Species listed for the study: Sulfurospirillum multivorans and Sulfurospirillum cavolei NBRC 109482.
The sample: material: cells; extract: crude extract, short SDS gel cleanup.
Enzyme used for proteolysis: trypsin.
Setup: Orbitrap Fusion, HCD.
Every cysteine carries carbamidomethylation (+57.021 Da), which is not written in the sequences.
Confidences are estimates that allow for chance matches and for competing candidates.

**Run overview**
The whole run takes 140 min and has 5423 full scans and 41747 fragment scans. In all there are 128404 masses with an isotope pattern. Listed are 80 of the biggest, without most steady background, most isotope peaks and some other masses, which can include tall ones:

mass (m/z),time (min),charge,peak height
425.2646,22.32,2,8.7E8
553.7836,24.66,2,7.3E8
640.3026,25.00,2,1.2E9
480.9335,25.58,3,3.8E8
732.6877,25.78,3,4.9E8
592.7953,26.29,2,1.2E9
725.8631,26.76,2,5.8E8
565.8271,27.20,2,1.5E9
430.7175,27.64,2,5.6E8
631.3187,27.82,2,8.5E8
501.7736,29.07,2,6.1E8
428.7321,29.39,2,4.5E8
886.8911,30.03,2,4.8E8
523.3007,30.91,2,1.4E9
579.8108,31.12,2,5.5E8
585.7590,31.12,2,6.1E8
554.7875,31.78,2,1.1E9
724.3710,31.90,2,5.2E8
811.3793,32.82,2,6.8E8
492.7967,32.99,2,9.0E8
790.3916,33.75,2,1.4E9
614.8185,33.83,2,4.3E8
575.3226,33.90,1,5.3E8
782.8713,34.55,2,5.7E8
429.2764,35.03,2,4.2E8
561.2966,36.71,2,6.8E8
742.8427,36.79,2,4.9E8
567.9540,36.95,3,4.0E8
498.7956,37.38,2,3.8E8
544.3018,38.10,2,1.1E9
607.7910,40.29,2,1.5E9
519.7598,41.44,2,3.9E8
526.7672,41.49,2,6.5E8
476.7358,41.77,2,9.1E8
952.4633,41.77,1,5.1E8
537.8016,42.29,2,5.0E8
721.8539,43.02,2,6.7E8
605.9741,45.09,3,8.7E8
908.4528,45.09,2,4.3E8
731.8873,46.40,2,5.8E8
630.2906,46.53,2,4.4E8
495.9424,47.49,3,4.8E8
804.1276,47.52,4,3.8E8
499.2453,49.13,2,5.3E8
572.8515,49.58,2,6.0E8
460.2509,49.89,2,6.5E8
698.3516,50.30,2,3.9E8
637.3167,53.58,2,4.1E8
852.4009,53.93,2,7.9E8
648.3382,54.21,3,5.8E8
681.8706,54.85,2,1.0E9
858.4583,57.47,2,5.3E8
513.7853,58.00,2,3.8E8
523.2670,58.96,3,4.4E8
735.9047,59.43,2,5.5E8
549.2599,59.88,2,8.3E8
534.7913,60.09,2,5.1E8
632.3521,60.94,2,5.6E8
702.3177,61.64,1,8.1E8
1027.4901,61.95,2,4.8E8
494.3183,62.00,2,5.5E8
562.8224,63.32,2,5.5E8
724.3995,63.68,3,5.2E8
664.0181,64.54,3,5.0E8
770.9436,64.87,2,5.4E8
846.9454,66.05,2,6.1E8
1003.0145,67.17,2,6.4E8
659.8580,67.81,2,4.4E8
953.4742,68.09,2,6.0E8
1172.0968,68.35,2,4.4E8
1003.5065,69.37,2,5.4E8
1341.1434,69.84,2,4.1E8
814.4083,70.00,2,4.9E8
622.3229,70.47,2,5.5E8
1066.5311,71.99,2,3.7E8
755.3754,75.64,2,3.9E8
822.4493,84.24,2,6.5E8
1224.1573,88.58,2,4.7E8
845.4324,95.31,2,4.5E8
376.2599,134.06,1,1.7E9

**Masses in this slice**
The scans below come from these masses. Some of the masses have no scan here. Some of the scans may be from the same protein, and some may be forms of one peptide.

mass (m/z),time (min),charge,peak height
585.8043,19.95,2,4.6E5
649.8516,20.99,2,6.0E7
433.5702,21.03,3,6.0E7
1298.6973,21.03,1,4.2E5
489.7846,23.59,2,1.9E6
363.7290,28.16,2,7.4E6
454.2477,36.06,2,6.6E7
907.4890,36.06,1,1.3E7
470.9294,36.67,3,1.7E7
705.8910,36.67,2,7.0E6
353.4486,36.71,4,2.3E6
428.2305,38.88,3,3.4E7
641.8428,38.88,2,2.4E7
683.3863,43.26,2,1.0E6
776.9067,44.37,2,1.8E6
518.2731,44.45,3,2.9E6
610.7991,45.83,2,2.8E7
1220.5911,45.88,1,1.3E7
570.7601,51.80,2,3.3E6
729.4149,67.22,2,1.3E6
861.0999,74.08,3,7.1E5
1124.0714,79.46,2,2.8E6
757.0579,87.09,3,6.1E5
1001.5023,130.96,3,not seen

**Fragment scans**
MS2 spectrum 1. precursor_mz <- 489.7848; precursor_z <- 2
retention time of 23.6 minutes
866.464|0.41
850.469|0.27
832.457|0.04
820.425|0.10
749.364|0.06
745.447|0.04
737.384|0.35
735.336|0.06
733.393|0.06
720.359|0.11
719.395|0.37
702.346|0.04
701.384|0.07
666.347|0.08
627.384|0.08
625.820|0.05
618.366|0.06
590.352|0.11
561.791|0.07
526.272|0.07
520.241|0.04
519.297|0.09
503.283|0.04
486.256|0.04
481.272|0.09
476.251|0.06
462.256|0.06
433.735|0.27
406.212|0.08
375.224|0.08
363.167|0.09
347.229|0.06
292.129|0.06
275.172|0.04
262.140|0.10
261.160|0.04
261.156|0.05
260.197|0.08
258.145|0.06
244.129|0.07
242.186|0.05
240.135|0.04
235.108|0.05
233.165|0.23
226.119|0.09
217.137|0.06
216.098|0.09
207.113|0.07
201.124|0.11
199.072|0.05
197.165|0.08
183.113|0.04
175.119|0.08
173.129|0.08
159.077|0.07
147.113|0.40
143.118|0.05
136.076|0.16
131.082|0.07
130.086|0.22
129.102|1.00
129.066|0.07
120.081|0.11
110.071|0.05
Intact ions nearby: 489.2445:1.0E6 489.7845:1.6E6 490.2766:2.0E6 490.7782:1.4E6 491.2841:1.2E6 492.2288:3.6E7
Fragment assignments:
m/z 147.11: y1 +K
m/z 262.14: y2 +D
m/z 375.22: y3 +I
m/z 503.28: y4 +Q
m/z 666.35: y5 +Y
m/z 737.38: y6 +A
m/z 850.47: y7 +L
m/z 242.19: b2 +KL
m/z 832.46: b7
m/z 129.10: y1-H2O
m/z 130.09: y1-NH3
m/z 244.13: y2-H2O
m/z 486.26: y4-NH3
m/z 720.36: y6-NH3
m/z 481.27: prec-NH3^2+
m/z 363.17: int. AYQ
m/z 476.25: int. LAYQ
m/z 520.24: int. YQID
m/z 136.08: immonium Y
Interpretation: KLAYQIDK
Confidence: 99%
Source protein: Small ribosomal subunit protein bS6 (rpsF, A0AA86AKC3)
Further peaks fit a co-eluting peptide: ASSDVLMQK, charge 2, m/z 489.75; its peaks: b2 159.08, y2 275.17, y3 406.21, y4 519.30, y5 618.37, y6 733.39, y7 820.43

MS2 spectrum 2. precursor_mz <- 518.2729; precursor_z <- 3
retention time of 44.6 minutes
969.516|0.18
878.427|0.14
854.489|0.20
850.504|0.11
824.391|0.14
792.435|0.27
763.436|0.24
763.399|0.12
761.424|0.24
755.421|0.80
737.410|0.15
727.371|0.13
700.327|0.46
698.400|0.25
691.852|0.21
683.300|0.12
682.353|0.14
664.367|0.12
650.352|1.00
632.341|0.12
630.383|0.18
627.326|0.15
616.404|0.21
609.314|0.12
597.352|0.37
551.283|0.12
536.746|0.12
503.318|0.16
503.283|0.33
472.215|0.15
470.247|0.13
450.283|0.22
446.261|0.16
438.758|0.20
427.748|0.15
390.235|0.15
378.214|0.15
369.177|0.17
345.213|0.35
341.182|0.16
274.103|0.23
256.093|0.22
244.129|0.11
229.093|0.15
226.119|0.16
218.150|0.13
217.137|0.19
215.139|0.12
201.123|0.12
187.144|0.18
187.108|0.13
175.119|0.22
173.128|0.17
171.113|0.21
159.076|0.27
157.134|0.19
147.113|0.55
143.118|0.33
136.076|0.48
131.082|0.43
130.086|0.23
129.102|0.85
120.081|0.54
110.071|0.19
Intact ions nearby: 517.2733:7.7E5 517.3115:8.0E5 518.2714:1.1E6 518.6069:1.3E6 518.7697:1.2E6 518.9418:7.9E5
Fragment assignments:
m/z 147.11: y1 +K
m/z 691.85: y11^2+
m/z 727.37: y12^2+ +A
m/z 171.11: b2 +VA
m/z 129.10: y1-H2O
m/z 130.09: y1-NH3
m/z 390.24: y3-NH3
m/z 609.31: y10-H2O^2+
m/z 143.12: a2
m/z 120.08: immonium F
Interpretation: VAFEQDAQKEFLK
Confidence: 90%
Source protein: Uncharacterized protein (SMUL_0370, A0AA86E1E2)

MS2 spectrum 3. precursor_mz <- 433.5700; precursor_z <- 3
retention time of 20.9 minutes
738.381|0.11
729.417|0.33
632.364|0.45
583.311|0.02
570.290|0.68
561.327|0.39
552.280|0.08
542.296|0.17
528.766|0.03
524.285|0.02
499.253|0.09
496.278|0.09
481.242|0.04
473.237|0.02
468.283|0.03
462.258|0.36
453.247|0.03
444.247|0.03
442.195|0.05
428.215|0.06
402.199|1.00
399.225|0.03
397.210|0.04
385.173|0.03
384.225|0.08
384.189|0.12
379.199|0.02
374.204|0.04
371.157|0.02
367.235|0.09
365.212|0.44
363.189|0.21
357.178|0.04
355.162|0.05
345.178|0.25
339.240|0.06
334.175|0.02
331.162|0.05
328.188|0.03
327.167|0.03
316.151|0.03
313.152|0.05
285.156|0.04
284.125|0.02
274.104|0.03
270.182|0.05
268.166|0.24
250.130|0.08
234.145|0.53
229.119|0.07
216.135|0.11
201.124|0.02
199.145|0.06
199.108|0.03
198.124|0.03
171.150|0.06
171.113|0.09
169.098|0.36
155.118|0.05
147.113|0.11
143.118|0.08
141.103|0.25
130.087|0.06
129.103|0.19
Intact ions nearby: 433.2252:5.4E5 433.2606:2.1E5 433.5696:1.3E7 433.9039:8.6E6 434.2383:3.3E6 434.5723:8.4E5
Fragment assignments:
m/z 147.11: y1 +K
m/z 234.15: y2 +S
m/z 363.19: y3 +E
m/z 462.26: y4 +V
m/z 561.33: y5 +V
m/z 632.36: y6 +A
m/z 729.42: y7 +P
m/z 365.21: y7^2+
m/z 216.14: b2 +KS
m/z 331.16: b3 +D
m/z 402.20: b4 +A
m/z 499.25: b5 +P
m/z 250.13: b5^2+
m/z 570.29: b6 +A
m/z 334.18: b7^2+ +P
m/z 738.38: b8 +A
m/z 129.10: y1-H2O
m/z 130.09: y1-NH3
m/z 345.18: y3-H2O
m/z 444.25: y4-H2O
m/z 198.12: b2-H2O
m/z 199.11: b2-NH3
m/z 313.15: b3-H2O
m/z 384.19: b4-H2O
m/z 385.17: b4-NH3
m/z 481.24: b5-H2O
m/z 552.28: b6-H2O
m/z 374.20: a4
m/z 542.30: a6
m/z 141.10: int. AP-CO
m/z 143.12: int. AV-CO
m/z 169.10: int. AP
m/z 171.11: int. AV
m/z 171.15: int. VV-CO
m/z 199.15: int. VV
m/z 201.12: int. VE-CO
m/z 229.12: int. VE
m/z 268.17: int. PAV
m/z 270.18: int. AVV
m/z 274.10: int. SDA
m/z 284.13: int. DAP
m/z 316.15: int. VES
m/z 328.19: int. VVE
m/z 355.16: int. DAPA
m/z 367.24: int. PAVV
m/z 371.16: int. SDAP
m/z 399.23: int. AVVE
m/z 496.28: int. PAVVE
m/z 583.31: int. PAVVES
Interpretation: KSDAPAPAVVESK
Confidence: 99%
Source protein: Small ribosomal subunit protein bS6 (rpsF, A0AA86AKC3)

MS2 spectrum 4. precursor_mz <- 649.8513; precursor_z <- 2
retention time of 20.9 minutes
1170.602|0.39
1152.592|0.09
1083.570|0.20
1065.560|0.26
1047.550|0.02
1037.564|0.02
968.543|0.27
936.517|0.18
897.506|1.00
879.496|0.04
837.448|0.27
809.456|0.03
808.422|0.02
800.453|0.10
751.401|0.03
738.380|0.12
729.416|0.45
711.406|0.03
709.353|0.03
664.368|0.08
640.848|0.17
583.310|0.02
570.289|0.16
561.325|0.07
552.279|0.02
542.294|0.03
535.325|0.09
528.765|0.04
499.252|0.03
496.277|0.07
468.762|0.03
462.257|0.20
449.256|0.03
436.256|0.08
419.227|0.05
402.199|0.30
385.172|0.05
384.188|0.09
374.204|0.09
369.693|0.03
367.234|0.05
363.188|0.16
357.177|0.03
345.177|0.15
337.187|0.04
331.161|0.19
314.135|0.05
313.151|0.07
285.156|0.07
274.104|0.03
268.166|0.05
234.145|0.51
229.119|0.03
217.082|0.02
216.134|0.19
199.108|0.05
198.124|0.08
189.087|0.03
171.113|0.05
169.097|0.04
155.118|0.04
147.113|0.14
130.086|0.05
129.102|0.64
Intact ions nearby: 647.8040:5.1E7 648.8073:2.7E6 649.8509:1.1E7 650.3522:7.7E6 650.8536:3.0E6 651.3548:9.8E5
Same neutral mass as scan 3, in a different charge state and at about the same time. Recurring here: scan 3's b6, b8, y1, y2, y3, y4, y5 and y7.
Fragment assignments:
m/z 147.11: y1 +K
m/z 234.15: y2 +S
m/z 363.19: y3 +E
m/z 462.26: y4 +V
m/z 561.33: y5 +V
m/z 729.42: y7 +PA
m/z 800.45: y8 +A
m/z 897.51: y9 +P
m/z 449.26: y9^2+
m/z 968.54: y10 +A
m/z 1083.57: y11 +D
m/z 542.29: y11^2+
m/z 1170.60: y12 +S
m/z 216.13: b2 +KS
m/z 331.16: b3 +D
m/z 402.20: b4 +A
m/z 499.25: b5 +P
m/z 570.29: b6 +A
m/z 738.38: b8 +PA
m/z 369.69: b8^2+
m/z 837.45: b9 +V
m/z 419.23: b9^2+
m/z 936.52: b10 +V
m/z 468.76: b10^2+
m/z 1065.56: b11 +E
m/z 1152.59: b12 +S
m/z 129.10: y1-H2O
m/z 130.09: y1-NH3
m/z 345.18: y3-H2O
m/z 711.41: y7-H2O
m/z 879.50: y9-H2O
m/z 198.12: b2-H2O
m/z 199.11: b2-NH3
m/z 313.15: b3-H2O
m/z 314.14: b3-NH3
m/z 384.19: b4-H2O
m/z 385.17: b4-NH3
m/z 552.28: b6-H2O
m/z 1047.55: b11-H2O
m/z 374.20: a4
m/z 809.46: a9
m/z 1037.56: a11
m/z 640.85: prec-H2O^2+
m/z 169.10: int. AP
m/z 171.11: int. AV
m/z 189.09: int. ES-CO
m/z 217.08: int. ES
m/z 229.12: int. VE
m/z 268.17: int. PAV
m/z 274.10: int. SDA
m/z 337.19: int. APAP
m/z 367.23: int. PAVV
m/z 436.26: int. PAPAV
m/z 496.28: int. PAVVE
m/z 535.33: int. PAPAVV
m/z 583.31: int. PAVVES
Interpretation: KSDAPAPAVVESK
Confidence: 99%
Source protein: Small ribosomal subunit protein bS6 (rpsF, A0AA86AKC3)

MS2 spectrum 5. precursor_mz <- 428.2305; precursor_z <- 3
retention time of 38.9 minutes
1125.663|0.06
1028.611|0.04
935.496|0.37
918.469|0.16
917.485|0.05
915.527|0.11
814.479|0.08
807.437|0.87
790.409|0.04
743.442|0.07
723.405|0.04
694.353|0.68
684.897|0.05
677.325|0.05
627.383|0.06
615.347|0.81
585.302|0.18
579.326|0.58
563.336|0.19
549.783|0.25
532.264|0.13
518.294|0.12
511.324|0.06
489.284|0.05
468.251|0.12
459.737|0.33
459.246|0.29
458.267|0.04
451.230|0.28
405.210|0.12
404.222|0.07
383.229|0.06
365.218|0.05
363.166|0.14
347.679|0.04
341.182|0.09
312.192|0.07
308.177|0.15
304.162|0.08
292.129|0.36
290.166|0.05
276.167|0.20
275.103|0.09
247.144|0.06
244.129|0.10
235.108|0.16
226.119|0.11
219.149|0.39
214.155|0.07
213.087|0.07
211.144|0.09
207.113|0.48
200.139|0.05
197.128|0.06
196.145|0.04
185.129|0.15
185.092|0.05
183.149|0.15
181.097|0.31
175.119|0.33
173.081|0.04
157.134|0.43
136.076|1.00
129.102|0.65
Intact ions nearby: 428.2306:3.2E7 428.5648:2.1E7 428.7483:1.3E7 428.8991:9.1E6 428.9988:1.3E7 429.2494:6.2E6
Fragment assignments:
m/z 175.12: y1 +R
m/z 304.16: y2 +E
m/z 451.23: y3 +F
m/z 226.12: y3^2+
m/z 579.33: y4 +K
m/z 290.17: y4^2+
m/z 694.35: y5 +D
m/z 347.68: y5^2+
m/z 807.44: y6 +I
m/z 404.22: y6^2+
m/z 935.50: y7 +Q
m/z 468.25: y7^2+
m/z 549.78: y8^2+ +Y
m/z 585.30: y9^2+ +A
m/z 185.13: b2 +LA
m/z 677.33: y5-NH3
m/z 790.41: y6-NH3
m/z 917.49: y7-H2O
m/z 918.47: y7-NH3
m/z 459.25: y7-H2O^2+
m/z 459.74: y7-NH3^2+
m/z 157.13: a2
m/z 207.11: int. AY-CO
m/z 235.11: int. AY
m/z 244.13: int. DK
m/z 292.13: int. YQ
m/z 363.17: int. AYQ
m/z 136.08: immonium Y
Interpretation: LAYQIDKFER
Confidence: 99%
Source protein: Small ribosomal subunit protein bS6 (rpsF, A0AA86AKC3)

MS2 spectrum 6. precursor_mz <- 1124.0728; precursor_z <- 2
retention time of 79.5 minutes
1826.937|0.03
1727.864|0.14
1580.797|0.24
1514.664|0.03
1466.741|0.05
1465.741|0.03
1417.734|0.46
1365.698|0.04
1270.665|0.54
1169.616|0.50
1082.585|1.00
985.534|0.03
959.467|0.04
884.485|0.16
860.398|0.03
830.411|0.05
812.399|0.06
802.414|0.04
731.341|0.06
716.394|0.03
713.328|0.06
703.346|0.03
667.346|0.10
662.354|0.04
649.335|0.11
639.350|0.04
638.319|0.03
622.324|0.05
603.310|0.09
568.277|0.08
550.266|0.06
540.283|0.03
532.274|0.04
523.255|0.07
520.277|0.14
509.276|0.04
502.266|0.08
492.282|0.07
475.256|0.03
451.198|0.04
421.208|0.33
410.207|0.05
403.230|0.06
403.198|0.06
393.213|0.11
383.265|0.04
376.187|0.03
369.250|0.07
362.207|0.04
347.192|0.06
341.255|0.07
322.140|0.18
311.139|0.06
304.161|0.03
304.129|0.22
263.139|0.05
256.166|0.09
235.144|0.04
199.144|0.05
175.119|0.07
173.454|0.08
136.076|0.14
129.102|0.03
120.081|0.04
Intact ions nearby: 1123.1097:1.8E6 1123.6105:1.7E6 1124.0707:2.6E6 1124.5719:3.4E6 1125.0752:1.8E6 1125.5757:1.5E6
Fragment assignments:
m/z 175.12: y1 +R
m/z 304.16: y2 +E
m/z 403.23: y3 +V
m/z 532.27: y4 +E
m/z 603.31: y5 +A
m/z 716.39: y6 +I
m/z 884.49: y8 +PA
m/z 985.53: y9 +T
m/z 1082.59: y10 +P
m/z 1169.62: y11 +S
m/z 1270.67: y12 +T
m/z 1417.73: y13 +F
m/z 1580.80: y14 +Y
m/z 1727.86: y15 +F
m/z 1826.94: y16 +V
m/z 322.14: b3 +GTY
m/z 421.21: b4 +V
m/z 520.28: b5 +V
m/z 667.35: b6 +F
m/z 830.41: b7 +Y
m/z 304.13: b3-H2O
m/z 403.20: b4-H2O
m/z 502.27: b5-H2O
m/z 649.34: b6-H2O
m/z 812.40: b7-H2O
m/z 959.47: b8-H2O
m/z 393.21: a4
m/z 492.28: a5
m/z 639.35: a6
m/z 802.41: a7
m/z 199.14: int. VV
m/z 235.14: int. YV-CO
m/z 256.17: int. AIA
m/z 263.14: int. YV
m/z 311.14: int. FY
m/z 362.21: int. YVV
m/z 410.21: int. VFY
m/z 509.28: int. YVVF
m/z 120.08: immonium F
m/z 136.08: immonium Y
Interpretation: GTYVVFYFTSPTPAIAEVER
Confidence: 99%
Source protein: Small ribosomal subunit protein bS6 (rpsF, A0AA86AKC3)

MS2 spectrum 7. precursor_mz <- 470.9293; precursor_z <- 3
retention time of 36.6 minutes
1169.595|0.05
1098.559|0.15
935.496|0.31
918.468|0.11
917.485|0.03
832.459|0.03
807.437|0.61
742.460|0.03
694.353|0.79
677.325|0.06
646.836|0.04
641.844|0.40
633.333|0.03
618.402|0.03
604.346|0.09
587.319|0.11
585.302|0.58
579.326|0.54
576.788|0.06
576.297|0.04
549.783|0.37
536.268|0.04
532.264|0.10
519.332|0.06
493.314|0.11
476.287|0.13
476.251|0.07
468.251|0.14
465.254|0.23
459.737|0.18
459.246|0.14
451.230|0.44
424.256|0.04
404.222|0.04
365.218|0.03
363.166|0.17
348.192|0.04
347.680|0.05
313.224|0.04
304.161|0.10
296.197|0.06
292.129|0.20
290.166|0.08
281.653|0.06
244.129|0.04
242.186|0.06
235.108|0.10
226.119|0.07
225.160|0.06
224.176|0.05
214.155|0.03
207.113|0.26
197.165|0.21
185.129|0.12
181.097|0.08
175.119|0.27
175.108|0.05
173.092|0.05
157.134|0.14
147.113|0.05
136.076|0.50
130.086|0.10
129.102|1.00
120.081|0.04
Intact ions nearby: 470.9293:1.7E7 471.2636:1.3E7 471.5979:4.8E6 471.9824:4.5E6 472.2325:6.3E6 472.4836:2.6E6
Against scan 5, this peptide measures about 128.10 Da heavier. Recurring here: that scan's y5, y5^2+, y6, y6^2+, y7, y7^2+, y8^2+ and y9^2+. Moved by the same mass: that scan's b2 to 313.22 (b3 here).
Fragment assignments:
m/z 175.12: y1 +R
m/z 304.16: y2 +E
m/z 451.23: y3 +F
m/z 226.12: y3^2+
m/z 579.33: y4 +K
m/z 290.17: y4^2+
m/z 694.35: y5 +D
m/z 347.68: y5^2+
m/z 807.44: y6 +I
m/z 404.22: y6^2+
m/z 935.50: y7 +Q
m/z 468.25: y7^2+
m/z 1098.56: y8 +Y
m/z 549.78: y8^2+
m/z 1169.60: y9 +A
m/z 585.30: y9^2+
m/z 641.84: y10^2+ +L
m/z 242.19: b2 +KL
m/z 313.22: b3 +A
m/z 476.29: b4 +Y
m/z 604.35: b5 +Q
m/z 832.46: b7 +ID
m/z 281.65: y4-NH3^2+
m/z 677.33: y5-NH3
m/z 917.49: y7-H2O
m/z 918.47: y7-NH3
m/z 459.25: y7-H2O^2+
m/z 459.74: y7-NH3^2+
m/z 576.30: y9-H2O^2+
m/z 576.79: y9-NH3^2+
m/z 633.33: y10-NH3^2+
m/z 224.18: b2-H2O
m/z 225.16: b2-NH3
m/z 296.20: b3-NH3
m/z 587.32: b5-NH3
m/z 465.25: prec-NH3^3+
m/z 157.13: int. LA-CO
m/z 185.13: int. LA
m/z 207.11: int. AY-CO
m/z 235.11: int. AY
m/z 244.13: int. DK
m/z 292.13: int. YQ
m/z 348.19: int. LAY
m/z 363.17: int. AYQ
m/z 476.25: int. LAYQ
m/z 120.08: immonium F
m/z 136.08: immonium Y
Interpretation: KLAYQIDKFER
Confidence: 99%
Source protein: Small ribosomal subunit protein bS6 (rpsF, A0AA86AKC3)

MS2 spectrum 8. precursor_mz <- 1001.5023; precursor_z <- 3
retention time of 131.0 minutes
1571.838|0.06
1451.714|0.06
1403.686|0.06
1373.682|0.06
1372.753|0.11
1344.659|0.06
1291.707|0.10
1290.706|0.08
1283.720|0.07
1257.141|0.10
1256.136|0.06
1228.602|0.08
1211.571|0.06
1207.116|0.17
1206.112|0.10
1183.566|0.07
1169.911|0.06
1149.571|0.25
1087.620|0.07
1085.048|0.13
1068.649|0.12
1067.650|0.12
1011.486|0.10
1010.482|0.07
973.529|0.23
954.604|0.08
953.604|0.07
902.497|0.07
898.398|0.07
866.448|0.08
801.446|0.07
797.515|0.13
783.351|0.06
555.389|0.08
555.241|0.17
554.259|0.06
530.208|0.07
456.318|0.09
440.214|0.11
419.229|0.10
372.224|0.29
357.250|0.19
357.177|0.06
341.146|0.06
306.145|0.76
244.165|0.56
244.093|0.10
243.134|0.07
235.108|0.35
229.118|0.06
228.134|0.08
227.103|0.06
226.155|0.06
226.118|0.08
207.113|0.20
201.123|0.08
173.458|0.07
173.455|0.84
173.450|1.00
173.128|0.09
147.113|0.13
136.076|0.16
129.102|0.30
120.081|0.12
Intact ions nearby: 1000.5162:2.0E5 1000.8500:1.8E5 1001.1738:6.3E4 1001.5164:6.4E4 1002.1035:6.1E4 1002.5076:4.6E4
Fragment assignments: no ion series assigned
Interpretation: no reliable match

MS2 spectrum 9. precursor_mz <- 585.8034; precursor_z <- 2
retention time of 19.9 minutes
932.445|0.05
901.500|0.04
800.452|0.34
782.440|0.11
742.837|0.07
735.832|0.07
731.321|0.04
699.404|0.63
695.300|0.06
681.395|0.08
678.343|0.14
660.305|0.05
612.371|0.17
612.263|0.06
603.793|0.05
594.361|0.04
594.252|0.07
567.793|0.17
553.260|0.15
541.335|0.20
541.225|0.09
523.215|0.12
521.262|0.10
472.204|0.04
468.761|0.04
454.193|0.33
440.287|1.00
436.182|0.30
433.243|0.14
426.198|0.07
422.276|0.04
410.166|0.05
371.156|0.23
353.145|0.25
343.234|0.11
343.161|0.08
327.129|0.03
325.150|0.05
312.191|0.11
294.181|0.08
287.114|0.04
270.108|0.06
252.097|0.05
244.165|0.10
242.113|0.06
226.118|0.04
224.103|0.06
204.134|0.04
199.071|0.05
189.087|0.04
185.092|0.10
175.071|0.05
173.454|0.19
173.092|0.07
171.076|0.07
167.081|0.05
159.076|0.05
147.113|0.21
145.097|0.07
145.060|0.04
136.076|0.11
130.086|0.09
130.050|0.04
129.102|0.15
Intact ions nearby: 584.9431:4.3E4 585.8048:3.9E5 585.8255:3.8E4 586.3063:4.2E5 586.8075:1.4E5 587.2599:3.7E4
Fragment assignments: no ion series assigned
Interpretation: not identified

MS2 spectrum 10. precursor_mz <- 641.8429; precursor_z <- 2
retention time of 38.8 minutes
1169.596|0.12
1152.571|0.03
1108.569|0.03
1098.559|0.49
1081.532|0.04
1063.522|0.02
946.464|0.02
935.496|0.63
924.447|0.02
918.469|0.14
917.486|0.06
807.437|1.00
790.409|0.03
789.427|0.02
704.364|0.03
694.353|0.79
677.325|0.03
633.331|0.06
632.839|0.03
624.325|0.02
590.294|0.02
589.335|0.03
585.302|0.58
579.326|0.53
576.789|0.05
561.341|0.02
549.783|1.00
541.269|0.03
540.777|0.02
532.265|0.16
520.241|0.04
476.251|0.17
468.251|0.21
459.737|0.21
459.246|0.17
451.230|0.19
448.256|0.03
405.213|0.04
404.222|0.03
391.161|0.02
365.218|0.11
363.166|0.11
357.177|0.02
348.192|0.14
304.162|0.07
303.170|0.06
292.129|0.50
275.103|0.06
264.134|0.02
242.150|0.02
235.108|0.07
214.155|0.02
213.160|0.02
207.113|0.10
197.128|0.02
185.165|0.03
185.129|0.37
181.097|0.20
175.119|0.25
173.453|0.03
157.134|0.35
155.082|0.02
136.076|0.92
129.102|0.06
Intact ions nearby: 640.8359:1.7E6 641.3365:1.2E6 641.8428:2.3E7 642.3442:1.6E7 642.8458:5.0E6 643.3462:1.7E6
The same neutral mass as scan 5, at another charge and at about the same time. The peaks in common include that scan's y4, y5, y6, y6^2+, y7, y7^2+, y8^2+ and y9^2+.
Fragment assignments:
m/z 175.12: y1 +R
m/z 304.16: y2 +E
m/z 451.23: y3 +F
m/z 579.33: y4 +K
m/z 694.35: y5 +D
m/z 807.44: y6 +I
m/z 404.22: y6^2+
m/z 935.50: y7 +Q
m/z 468.25: y7^2+
m/z 1098.56: y8 +Y
m/z 549.78: y8^2+
m/z 1169.60: y9 +A
m/z 585.30: y9^2+
m/z 185.13: b2 +LA
m/z 348.19: b3 +Y
m/z 476.25: b4 +Q
m/z 589.34: b5 +I
m/z 704.36: b6 +D
m/z 1108.57: b9 +KFE
m/z 677.33: y5-NH3
m/z 789.43: y6-H2O
m/z 790.41: y6-NH3
m/z 917.49: y7-H2O
m/z 918.47: y7-NH3
m/z 459.25: y7-H2O^2+
m/z 459.74: y7-NH3^2+
m/z 1081.53: y8-NH3
m/z 540.78: y8-H2O^2+
m/z 541.27: y8-NH3^2+
m/z 1152.57: y9-NH3
m/z 576.79: y9-NH3^2+
m/z 157.13: a2
m/z 448.26: a4
m/z 561.34: a5
m/z 632.84: prec-H2O^2+
m/z 633.33: prec-NH3^2+
m/z 207.11: int. AY-CO
m/z 214.16: int. QI-CO
m/z 235.11: int. AY
m/z 242.15: int. QI
m/z 264.13: int. YQ-CO
m/z 292.13: int. YQ
m/z 357.18: int. QID
m/z 363.17: int. AYQ
m/z 405.21: int. YQI
m/z 520.24: int. YQID
m/z 136.08: immonium Y
Interpretation: LAYQIDKFER
Confidence: 99%
Source protein: Small ribosomal subunit protein bS6 (rpsF, A0AA86AKC3)

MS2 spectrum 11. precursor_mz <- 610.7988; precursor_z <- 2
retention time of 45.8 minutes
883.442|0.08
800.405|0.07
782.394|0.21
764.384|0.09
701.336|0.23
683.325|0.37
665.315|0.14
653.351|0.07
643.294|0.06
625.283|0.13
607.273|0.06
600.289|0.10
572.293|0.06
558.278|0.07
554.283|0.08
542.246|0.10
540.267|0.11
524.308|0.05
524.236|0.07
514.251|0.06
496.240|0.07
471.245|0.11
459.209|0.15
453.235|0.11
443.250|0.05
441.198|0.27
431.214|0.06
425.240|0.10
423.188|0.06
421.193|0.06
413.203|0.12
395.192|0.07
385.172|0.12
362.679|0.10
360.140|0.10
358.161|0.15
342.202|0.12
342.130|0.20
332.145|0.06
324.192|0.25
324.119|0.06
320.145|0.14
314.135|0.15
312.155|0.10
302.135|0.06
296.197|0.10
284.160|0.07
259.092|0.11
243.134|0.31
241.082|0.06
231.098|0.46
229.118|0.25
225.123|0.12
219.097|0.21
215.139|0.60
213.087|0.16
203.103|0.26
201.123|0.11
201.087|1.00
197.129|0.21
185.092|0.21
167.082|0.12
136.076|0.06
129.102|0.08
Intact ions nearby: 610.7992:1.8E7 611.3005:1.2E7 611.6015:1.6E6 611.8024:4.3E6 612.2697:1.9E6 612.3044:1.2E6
Fragment assignments:
m/z 219.10: y2 +EA
m/z 320.15: y3 +T
m/z 421.19: y4 +T
m/z 243.13: b2 +EI
m/z 342.20: b3 +V
m/z 471.25: b4 +E
m/z 600.29: b5 +E
m/z 701.34: b6 +T
m/z 800.41: b7 +V
m/z 201.09: y2-H2O
m/z 302.14: y3-H2O
m/z 225.12: b2-H2O
m/z 324.19: b3-H2O
m/z 453.24: b4-H2O
m/z 683.33: b6-H2O
m/z 782.39: b7-H2O
m/z 883.44: b8-H2O
m/z 215.14: a2
m/z 443.25: a4
m/z 572.29: a5
m/z 185.09: int. TT-H2O
m/z 201.12: int. TV
m/z 203.10: int. TT
m/z 213.09: int. ET-H2O
m/z 229.12: int. VE
m/z 231.10: int. ET
m/z 241.08: int. EE-H2O
m/z 259.09: int. EE
m/z 314.14: int. TTE-H2O
m/z 332.15: int. TTE
m/z 342.13: int. EET-H2O
m/z 358.16: int. VEE
m/z 360.14: int. EET
m/z 431.21: int. ETVT
m/z 459.21: int. VEET
Interpretation: EIVEETVTTEA
Confidence: 99%
Source protein: Small ribosomal subunit protein bS6 (rpsF, A0AA86AKC3)

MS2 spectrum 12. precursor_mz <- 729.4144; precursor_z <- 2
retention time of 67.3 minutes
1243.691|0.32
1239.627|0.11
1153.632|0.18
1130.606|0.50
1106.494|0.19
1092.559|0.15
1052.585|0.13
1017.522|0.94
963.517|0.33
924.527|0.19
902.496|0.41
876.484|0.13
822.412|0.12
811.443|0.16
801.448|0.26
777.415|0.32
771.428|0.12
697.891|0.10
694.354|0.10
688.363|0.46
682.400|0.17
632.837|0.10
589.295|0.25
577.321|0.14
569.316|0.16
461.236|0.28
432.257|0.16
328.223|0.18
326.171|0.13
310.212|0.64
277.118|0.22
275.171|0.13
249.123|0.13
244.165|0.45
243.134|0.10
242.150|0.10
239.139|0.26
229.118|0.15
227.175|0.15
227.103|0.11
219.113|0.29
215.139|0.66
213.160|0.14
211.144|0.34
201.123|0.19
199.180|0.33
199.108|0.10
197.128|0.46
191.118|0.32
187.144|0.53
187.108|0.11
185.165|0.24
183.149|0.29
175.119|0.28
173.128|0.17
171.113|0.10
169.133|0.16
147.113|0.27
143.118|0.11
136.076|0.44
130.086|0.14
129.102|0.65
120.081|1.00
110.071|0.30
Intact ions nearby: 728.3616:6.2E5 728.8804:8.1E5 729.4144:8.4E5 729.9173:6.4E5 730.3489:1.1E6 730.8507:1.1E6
Fragment assignments:
m/z 147.11: y1 +K
m/z 275.17: y3 +GA
m/z 461.24: y5 +GE
m/z 589.30: y6 +Q
m/z 688.36: y7 +V
m/z 801.45: y8 +L
m/z 902.50: y9 +T
m/z 1017.52: y10 +D
m/z 1130.61: y11 +L
m/z 1243.69: y12 +L
m/z 215.14: b2 +IT
m/z 328.22: b3 +L
m/z 129.10: y1-H2O
m/z 130.09: y1-NH3
m/z 201.12: y2-NH3
m/z 197.13: b2-H2O
m/z 310.21: b3-H2O
m/z 187.14: a2
Interpretation: ITLLDTLVQGEGAK
Confidence: 99%
Source protein: Exodeoxyribonuclease 7 large subunit (xseA, A0AA86DYQ4)
Further peaks fit a co-eluting peptide: AFFESVGFSEIPK, charge 2, m/z 729.37; its peaks: b2 219.11, y2 244.17, y7 777.42, y8 876.48, y9 963.52, y10 1092.56, y11 1239.63

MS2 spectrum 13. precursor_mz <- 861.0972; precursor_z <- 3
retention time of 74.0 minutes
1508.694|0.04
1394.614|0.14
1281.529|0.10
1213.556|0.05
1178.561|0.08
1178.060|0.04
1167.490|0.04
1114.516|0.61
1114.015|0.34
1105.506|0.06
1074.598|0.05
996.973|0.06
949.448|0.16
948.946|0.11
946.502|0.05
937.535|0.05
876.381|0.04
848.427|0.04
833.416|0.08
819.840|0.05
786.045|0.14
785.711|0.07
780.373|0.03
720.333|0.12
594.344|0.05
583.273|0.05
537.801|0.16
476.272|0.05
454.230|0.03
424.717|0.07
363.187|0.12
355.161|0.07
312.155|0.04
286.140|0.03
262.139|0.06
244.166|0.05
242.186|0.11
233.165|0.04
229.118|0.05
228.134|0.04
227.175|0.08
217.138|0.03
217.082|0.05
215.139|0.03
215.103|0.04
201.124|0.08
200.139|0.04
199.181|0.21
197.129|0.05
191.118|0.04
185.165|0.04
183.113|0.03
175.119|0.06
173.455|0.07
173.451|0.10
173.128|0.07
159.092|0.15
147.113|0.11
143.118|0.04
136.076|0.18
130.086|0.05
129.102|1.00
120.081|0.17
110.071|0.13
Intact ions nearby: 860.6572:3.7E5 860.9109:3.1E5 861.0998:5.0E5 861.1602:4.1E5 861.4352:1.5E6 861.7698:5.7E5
Fragment assignments: no ion series assigned
Interpretation: unidentified

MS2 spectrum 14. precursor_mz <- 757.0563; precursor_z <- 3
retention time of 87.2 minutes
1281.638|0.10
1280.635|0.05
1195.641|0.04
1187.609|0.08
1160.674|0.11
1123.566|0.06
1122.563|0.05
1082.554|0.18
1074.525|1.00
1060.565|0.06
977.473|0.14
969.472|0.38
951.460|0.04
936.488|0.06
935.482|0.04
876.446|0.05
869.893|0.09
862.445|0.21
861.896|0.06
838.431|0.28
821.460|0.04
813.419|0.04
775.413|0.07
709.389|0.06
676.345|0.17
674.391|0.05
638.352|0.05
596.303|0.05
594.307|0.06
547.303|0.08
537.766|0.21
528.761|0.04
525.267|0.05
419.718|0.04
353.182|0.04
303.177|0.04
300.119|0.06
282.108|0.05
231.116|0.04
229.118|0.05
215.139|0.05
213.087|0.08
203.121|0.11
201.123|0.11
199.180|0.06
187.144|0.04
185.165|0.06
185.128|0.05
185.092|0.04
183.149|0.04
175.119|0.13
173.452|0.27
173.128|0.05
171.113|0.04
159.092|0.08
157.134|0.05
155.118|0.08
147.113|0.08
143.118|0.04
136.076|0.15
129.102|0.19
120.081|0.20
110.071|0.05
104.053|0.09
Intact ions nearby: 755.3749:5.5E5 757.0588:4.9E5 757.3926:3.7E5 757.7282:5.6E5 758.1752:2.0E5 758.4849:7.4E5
Fragment assignments:
m/z 175.12: y1 +R
m/z 303.18: y2 +Q
m/z 547.30: y4 +ML
m/z 676.35: y5 +E
m/z 775.41: y6 +V
m/z 862.45: y7 +S
m/z 977.47: y8 +D
m/z 1074.53: y9 +P
m/z 537.77: y9^2+
m/z 1187.61: y10 +L
m/z 594.31: y10^2+
m/z 525.27: b6
m/z 596.30: b7 +A
m/z 709.39: b8 +I
m/z 838.43: b9 +E
m/z 969.47: b10 +M
m/z 1082.55: b11 +I
m/z 1195.64: b12 +L
m/z 528.76: y9-H2O^2+
m/z 951.46: b10-H2O
m/z 157.13: int. AI-CO
m/z 185.09: int. PS
m/z 185.13: int. AI
m/z 201.12: int. VE-CO
m/z 213.09: int. PD
m/z 229.12: int. VE
m/z 282.11: int. PDS-H2O
m/z 300.12: int. PDS
m/z 104.05: immonium M
Interpretation: APTPSAAIEMILPDSVEMLQR
Confidence: 99%
Source protein: Exodeoxyribonuclease 7 large subunit (xseA, A0AA86DYQ4)

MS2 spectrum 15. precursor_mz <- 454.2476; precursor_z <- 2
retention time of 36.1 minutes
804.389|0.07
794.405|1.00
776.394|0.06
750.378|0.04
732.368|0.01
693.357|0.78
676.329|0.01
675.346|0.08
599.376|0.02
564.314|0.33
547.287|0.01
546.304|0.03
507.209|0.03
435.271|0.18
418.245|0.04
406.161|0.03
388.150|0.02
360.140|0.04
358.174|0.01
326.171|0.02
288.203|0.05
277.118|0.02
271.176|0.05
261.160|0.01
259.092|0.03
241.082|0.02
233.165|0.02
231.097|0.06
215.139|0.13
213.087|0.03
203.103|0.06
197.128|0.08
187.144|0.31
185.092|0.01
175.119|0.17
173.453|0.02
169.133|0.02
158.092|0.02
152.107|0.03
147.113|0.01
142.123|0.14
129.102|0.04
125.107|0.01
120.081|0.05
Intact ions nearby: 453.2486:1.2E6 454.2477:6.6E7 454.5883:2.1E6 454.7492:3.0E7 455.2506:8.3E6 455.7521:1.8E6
Fragment assignments:
m/z 175.12: y1 +R
m/z 288.20: y2 +I
m/z 435.27: y3 +F
m/z 564.31: y4 +E
m/z 693.36: y5 +E
m/z 794.41: y6 +T
m/z 215.14: b2 +IT
m/z 158.09: y1-NH3
m/z 271.18: y2-NH3
m/z 418.25: y3-NH3
m/z 546.30: y4-H2O
m/z 547.29: y4-NH3
m/z 675.35: y5-H2O
m/z 676.33: y5-NH3
m/z 776.39: y6-H2O
m/z 197.13: b2-H2O
m/z 326.17: b3-H2O
m/z 187.14: a2
m/z 203.10: int. TE-CO
m/z 213.09: int. TE-H2O
m/z 231.10: int. TE
m/z 233.17: int. FI-CO
m/z 241.08: int. EE-H2O
m/z 259.09: int. EE
m/z 261.16: int. FI
m/z 277.12: int. EF
m/z 360.14: int. TEE
m/z 388.15: int. EEF-H2O
m/z 406.16: int. EEF
m/z 507.21: int. TEEF
m/z 120.08: immonium F
Interpretation: ITEEFIR
Confidence: 99%
Source protein: Small ribosomal subunit protein bS6 (rpsF, A0AA86AKC3)

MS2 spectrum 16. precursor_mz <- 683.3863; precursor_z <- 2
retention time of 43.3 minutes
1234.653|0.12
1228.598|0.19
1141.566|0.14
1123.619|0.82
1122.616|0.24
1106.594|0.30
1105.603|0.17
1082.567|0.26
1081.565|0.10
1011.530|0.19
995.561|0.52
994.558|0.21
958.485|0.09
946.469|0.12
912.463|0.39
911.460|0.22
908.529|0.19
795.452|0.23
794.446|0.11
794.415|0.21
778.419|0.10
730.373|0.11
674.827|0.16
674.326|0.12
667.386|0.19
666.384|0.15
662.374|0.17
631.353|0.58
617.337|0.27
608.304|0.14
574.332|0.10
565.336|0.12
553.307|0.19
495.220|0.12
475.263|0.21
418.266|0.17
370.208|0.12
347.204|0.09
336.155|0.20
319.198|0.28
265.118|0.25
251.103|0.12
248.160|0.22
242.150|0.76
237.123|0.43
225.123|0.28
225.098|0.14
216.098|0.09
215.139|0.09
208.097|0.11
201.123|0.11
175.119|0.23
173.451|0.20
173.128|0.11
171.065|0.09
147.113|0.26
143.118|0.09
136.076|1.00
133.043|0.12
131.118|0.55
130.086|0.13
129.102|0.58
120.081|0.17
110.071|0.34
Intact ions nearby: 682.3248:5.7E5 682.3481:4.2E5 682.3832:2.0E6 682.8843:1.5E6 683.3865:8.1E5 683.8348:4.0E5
Fragment assignments:
m/z 147.11: y1 +K
m/z 248.16: y2 +T
m/z 319.20: y3 +A
m/z 418.27: y4 +V
m/z 565.34: y5 +F
m/z 666.38: y6 +T
m/z 794.45: y7 +Q
m/z 994.56: y9 +SI
m/z 1122.62: y10 +Q
m/z 242.15: b2 +LQ
m/z 370.21: b3 +Q
m/z 129.10: y1-H2O
m/z 130.09: y1-NH3
m/z 225.12: b2-NH3
m/z 120.08: immonium F
m/z 667.39: y6 isotope
m/z 795.45: y7 isotope
m/z 995.56: y9 isotope
m/z 1123.62: y10 isotope
Interpretation: LQQSIQTFVATK with an M+2 precursor
Confidence: 99%
Source protein: Uncharacterized protein (SMUL_0370, A0AA86E1E2)

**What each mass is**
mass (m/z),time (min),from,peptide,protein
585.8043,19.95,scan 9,unlabelled,-
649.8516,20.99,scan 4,KSDAPAPAVVESK,rpsF
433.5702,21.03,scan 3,KSDAPAPAVVESK,rpsF
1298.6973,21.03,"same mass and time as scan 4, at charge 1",KSDAPAPAVVESK,rpsF
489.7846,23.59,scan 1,KLAYQIDK,rpsF
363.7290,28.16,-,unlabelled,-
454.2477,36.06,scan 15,ITEEFIR,rpsF
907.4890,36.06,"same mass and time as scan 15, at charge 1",ITEEFIR,rpsF
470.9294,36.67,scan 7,KLAYQIDKFER,rpsF
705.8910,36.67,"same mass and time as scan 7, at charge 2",KLAYQIDKFER,rpsF
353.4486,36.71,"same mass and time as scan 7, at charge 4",KLAYQIDKFER,rpsF
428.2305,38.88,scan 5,LAYQIDKFER,rpsF
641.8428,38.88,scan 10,LAYQIDKFER,rpsF
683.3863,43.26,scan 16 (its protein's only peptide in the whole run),LQQSIQTFVATK with an M+2 precursor,Uncharacterized protein (A0AA86E1E2) (rests on one peptide)
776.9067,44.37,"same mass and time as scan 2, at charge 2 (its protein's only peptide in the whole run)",VAFEQDAQKEFLK,Uncharacterized protein (A0AA86E1E2) (rests on one peptide)
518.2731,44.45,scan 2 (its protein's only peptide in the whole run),VAFEQDAQKEFLK,Uncharacterized protein (A0AA86E1E2) (rests on one peptide)
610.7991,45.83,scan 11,EIVEETVTTEA,rpsF
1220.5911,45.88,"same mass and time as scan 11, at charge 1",EIVEETVTTEA,rpsF
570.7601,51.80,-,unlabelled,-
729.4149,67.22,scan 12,ITLLDTLVQGEGAK,xseA
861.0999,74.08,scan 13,unlabelled,-
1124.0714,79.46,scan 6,GTYVVFYFTSPTPAIAEVER,rpsF
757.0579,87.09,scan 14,APTPSAAIEMILPDSVEMLQR,xseA
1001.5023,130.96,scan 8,unlabelled,-

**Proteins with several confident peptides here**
- Scans 1, 3, 4, 5, 6, 7, 10, 11 and 15: 7 peptides of Small ribosomal subunit protein bS6 (rpsF, A0AA86AKC3). These scans cover residues 47-77, 81-87 and 112-135 of its 135 residues.
- Scans 2 and 16: 2 peptides of Uncharacterized protein (SMUL_0370, A0AA86E1E2). These scans cover residues 4-28 of its 83 residues.
- Scans 12 and 14: 2 peptides of Exodeoxyribonuclease 7 large subunit (xseA, A0AA86DYQ4). These scans cover residues 164-177 and 247-267 of its 417 residues.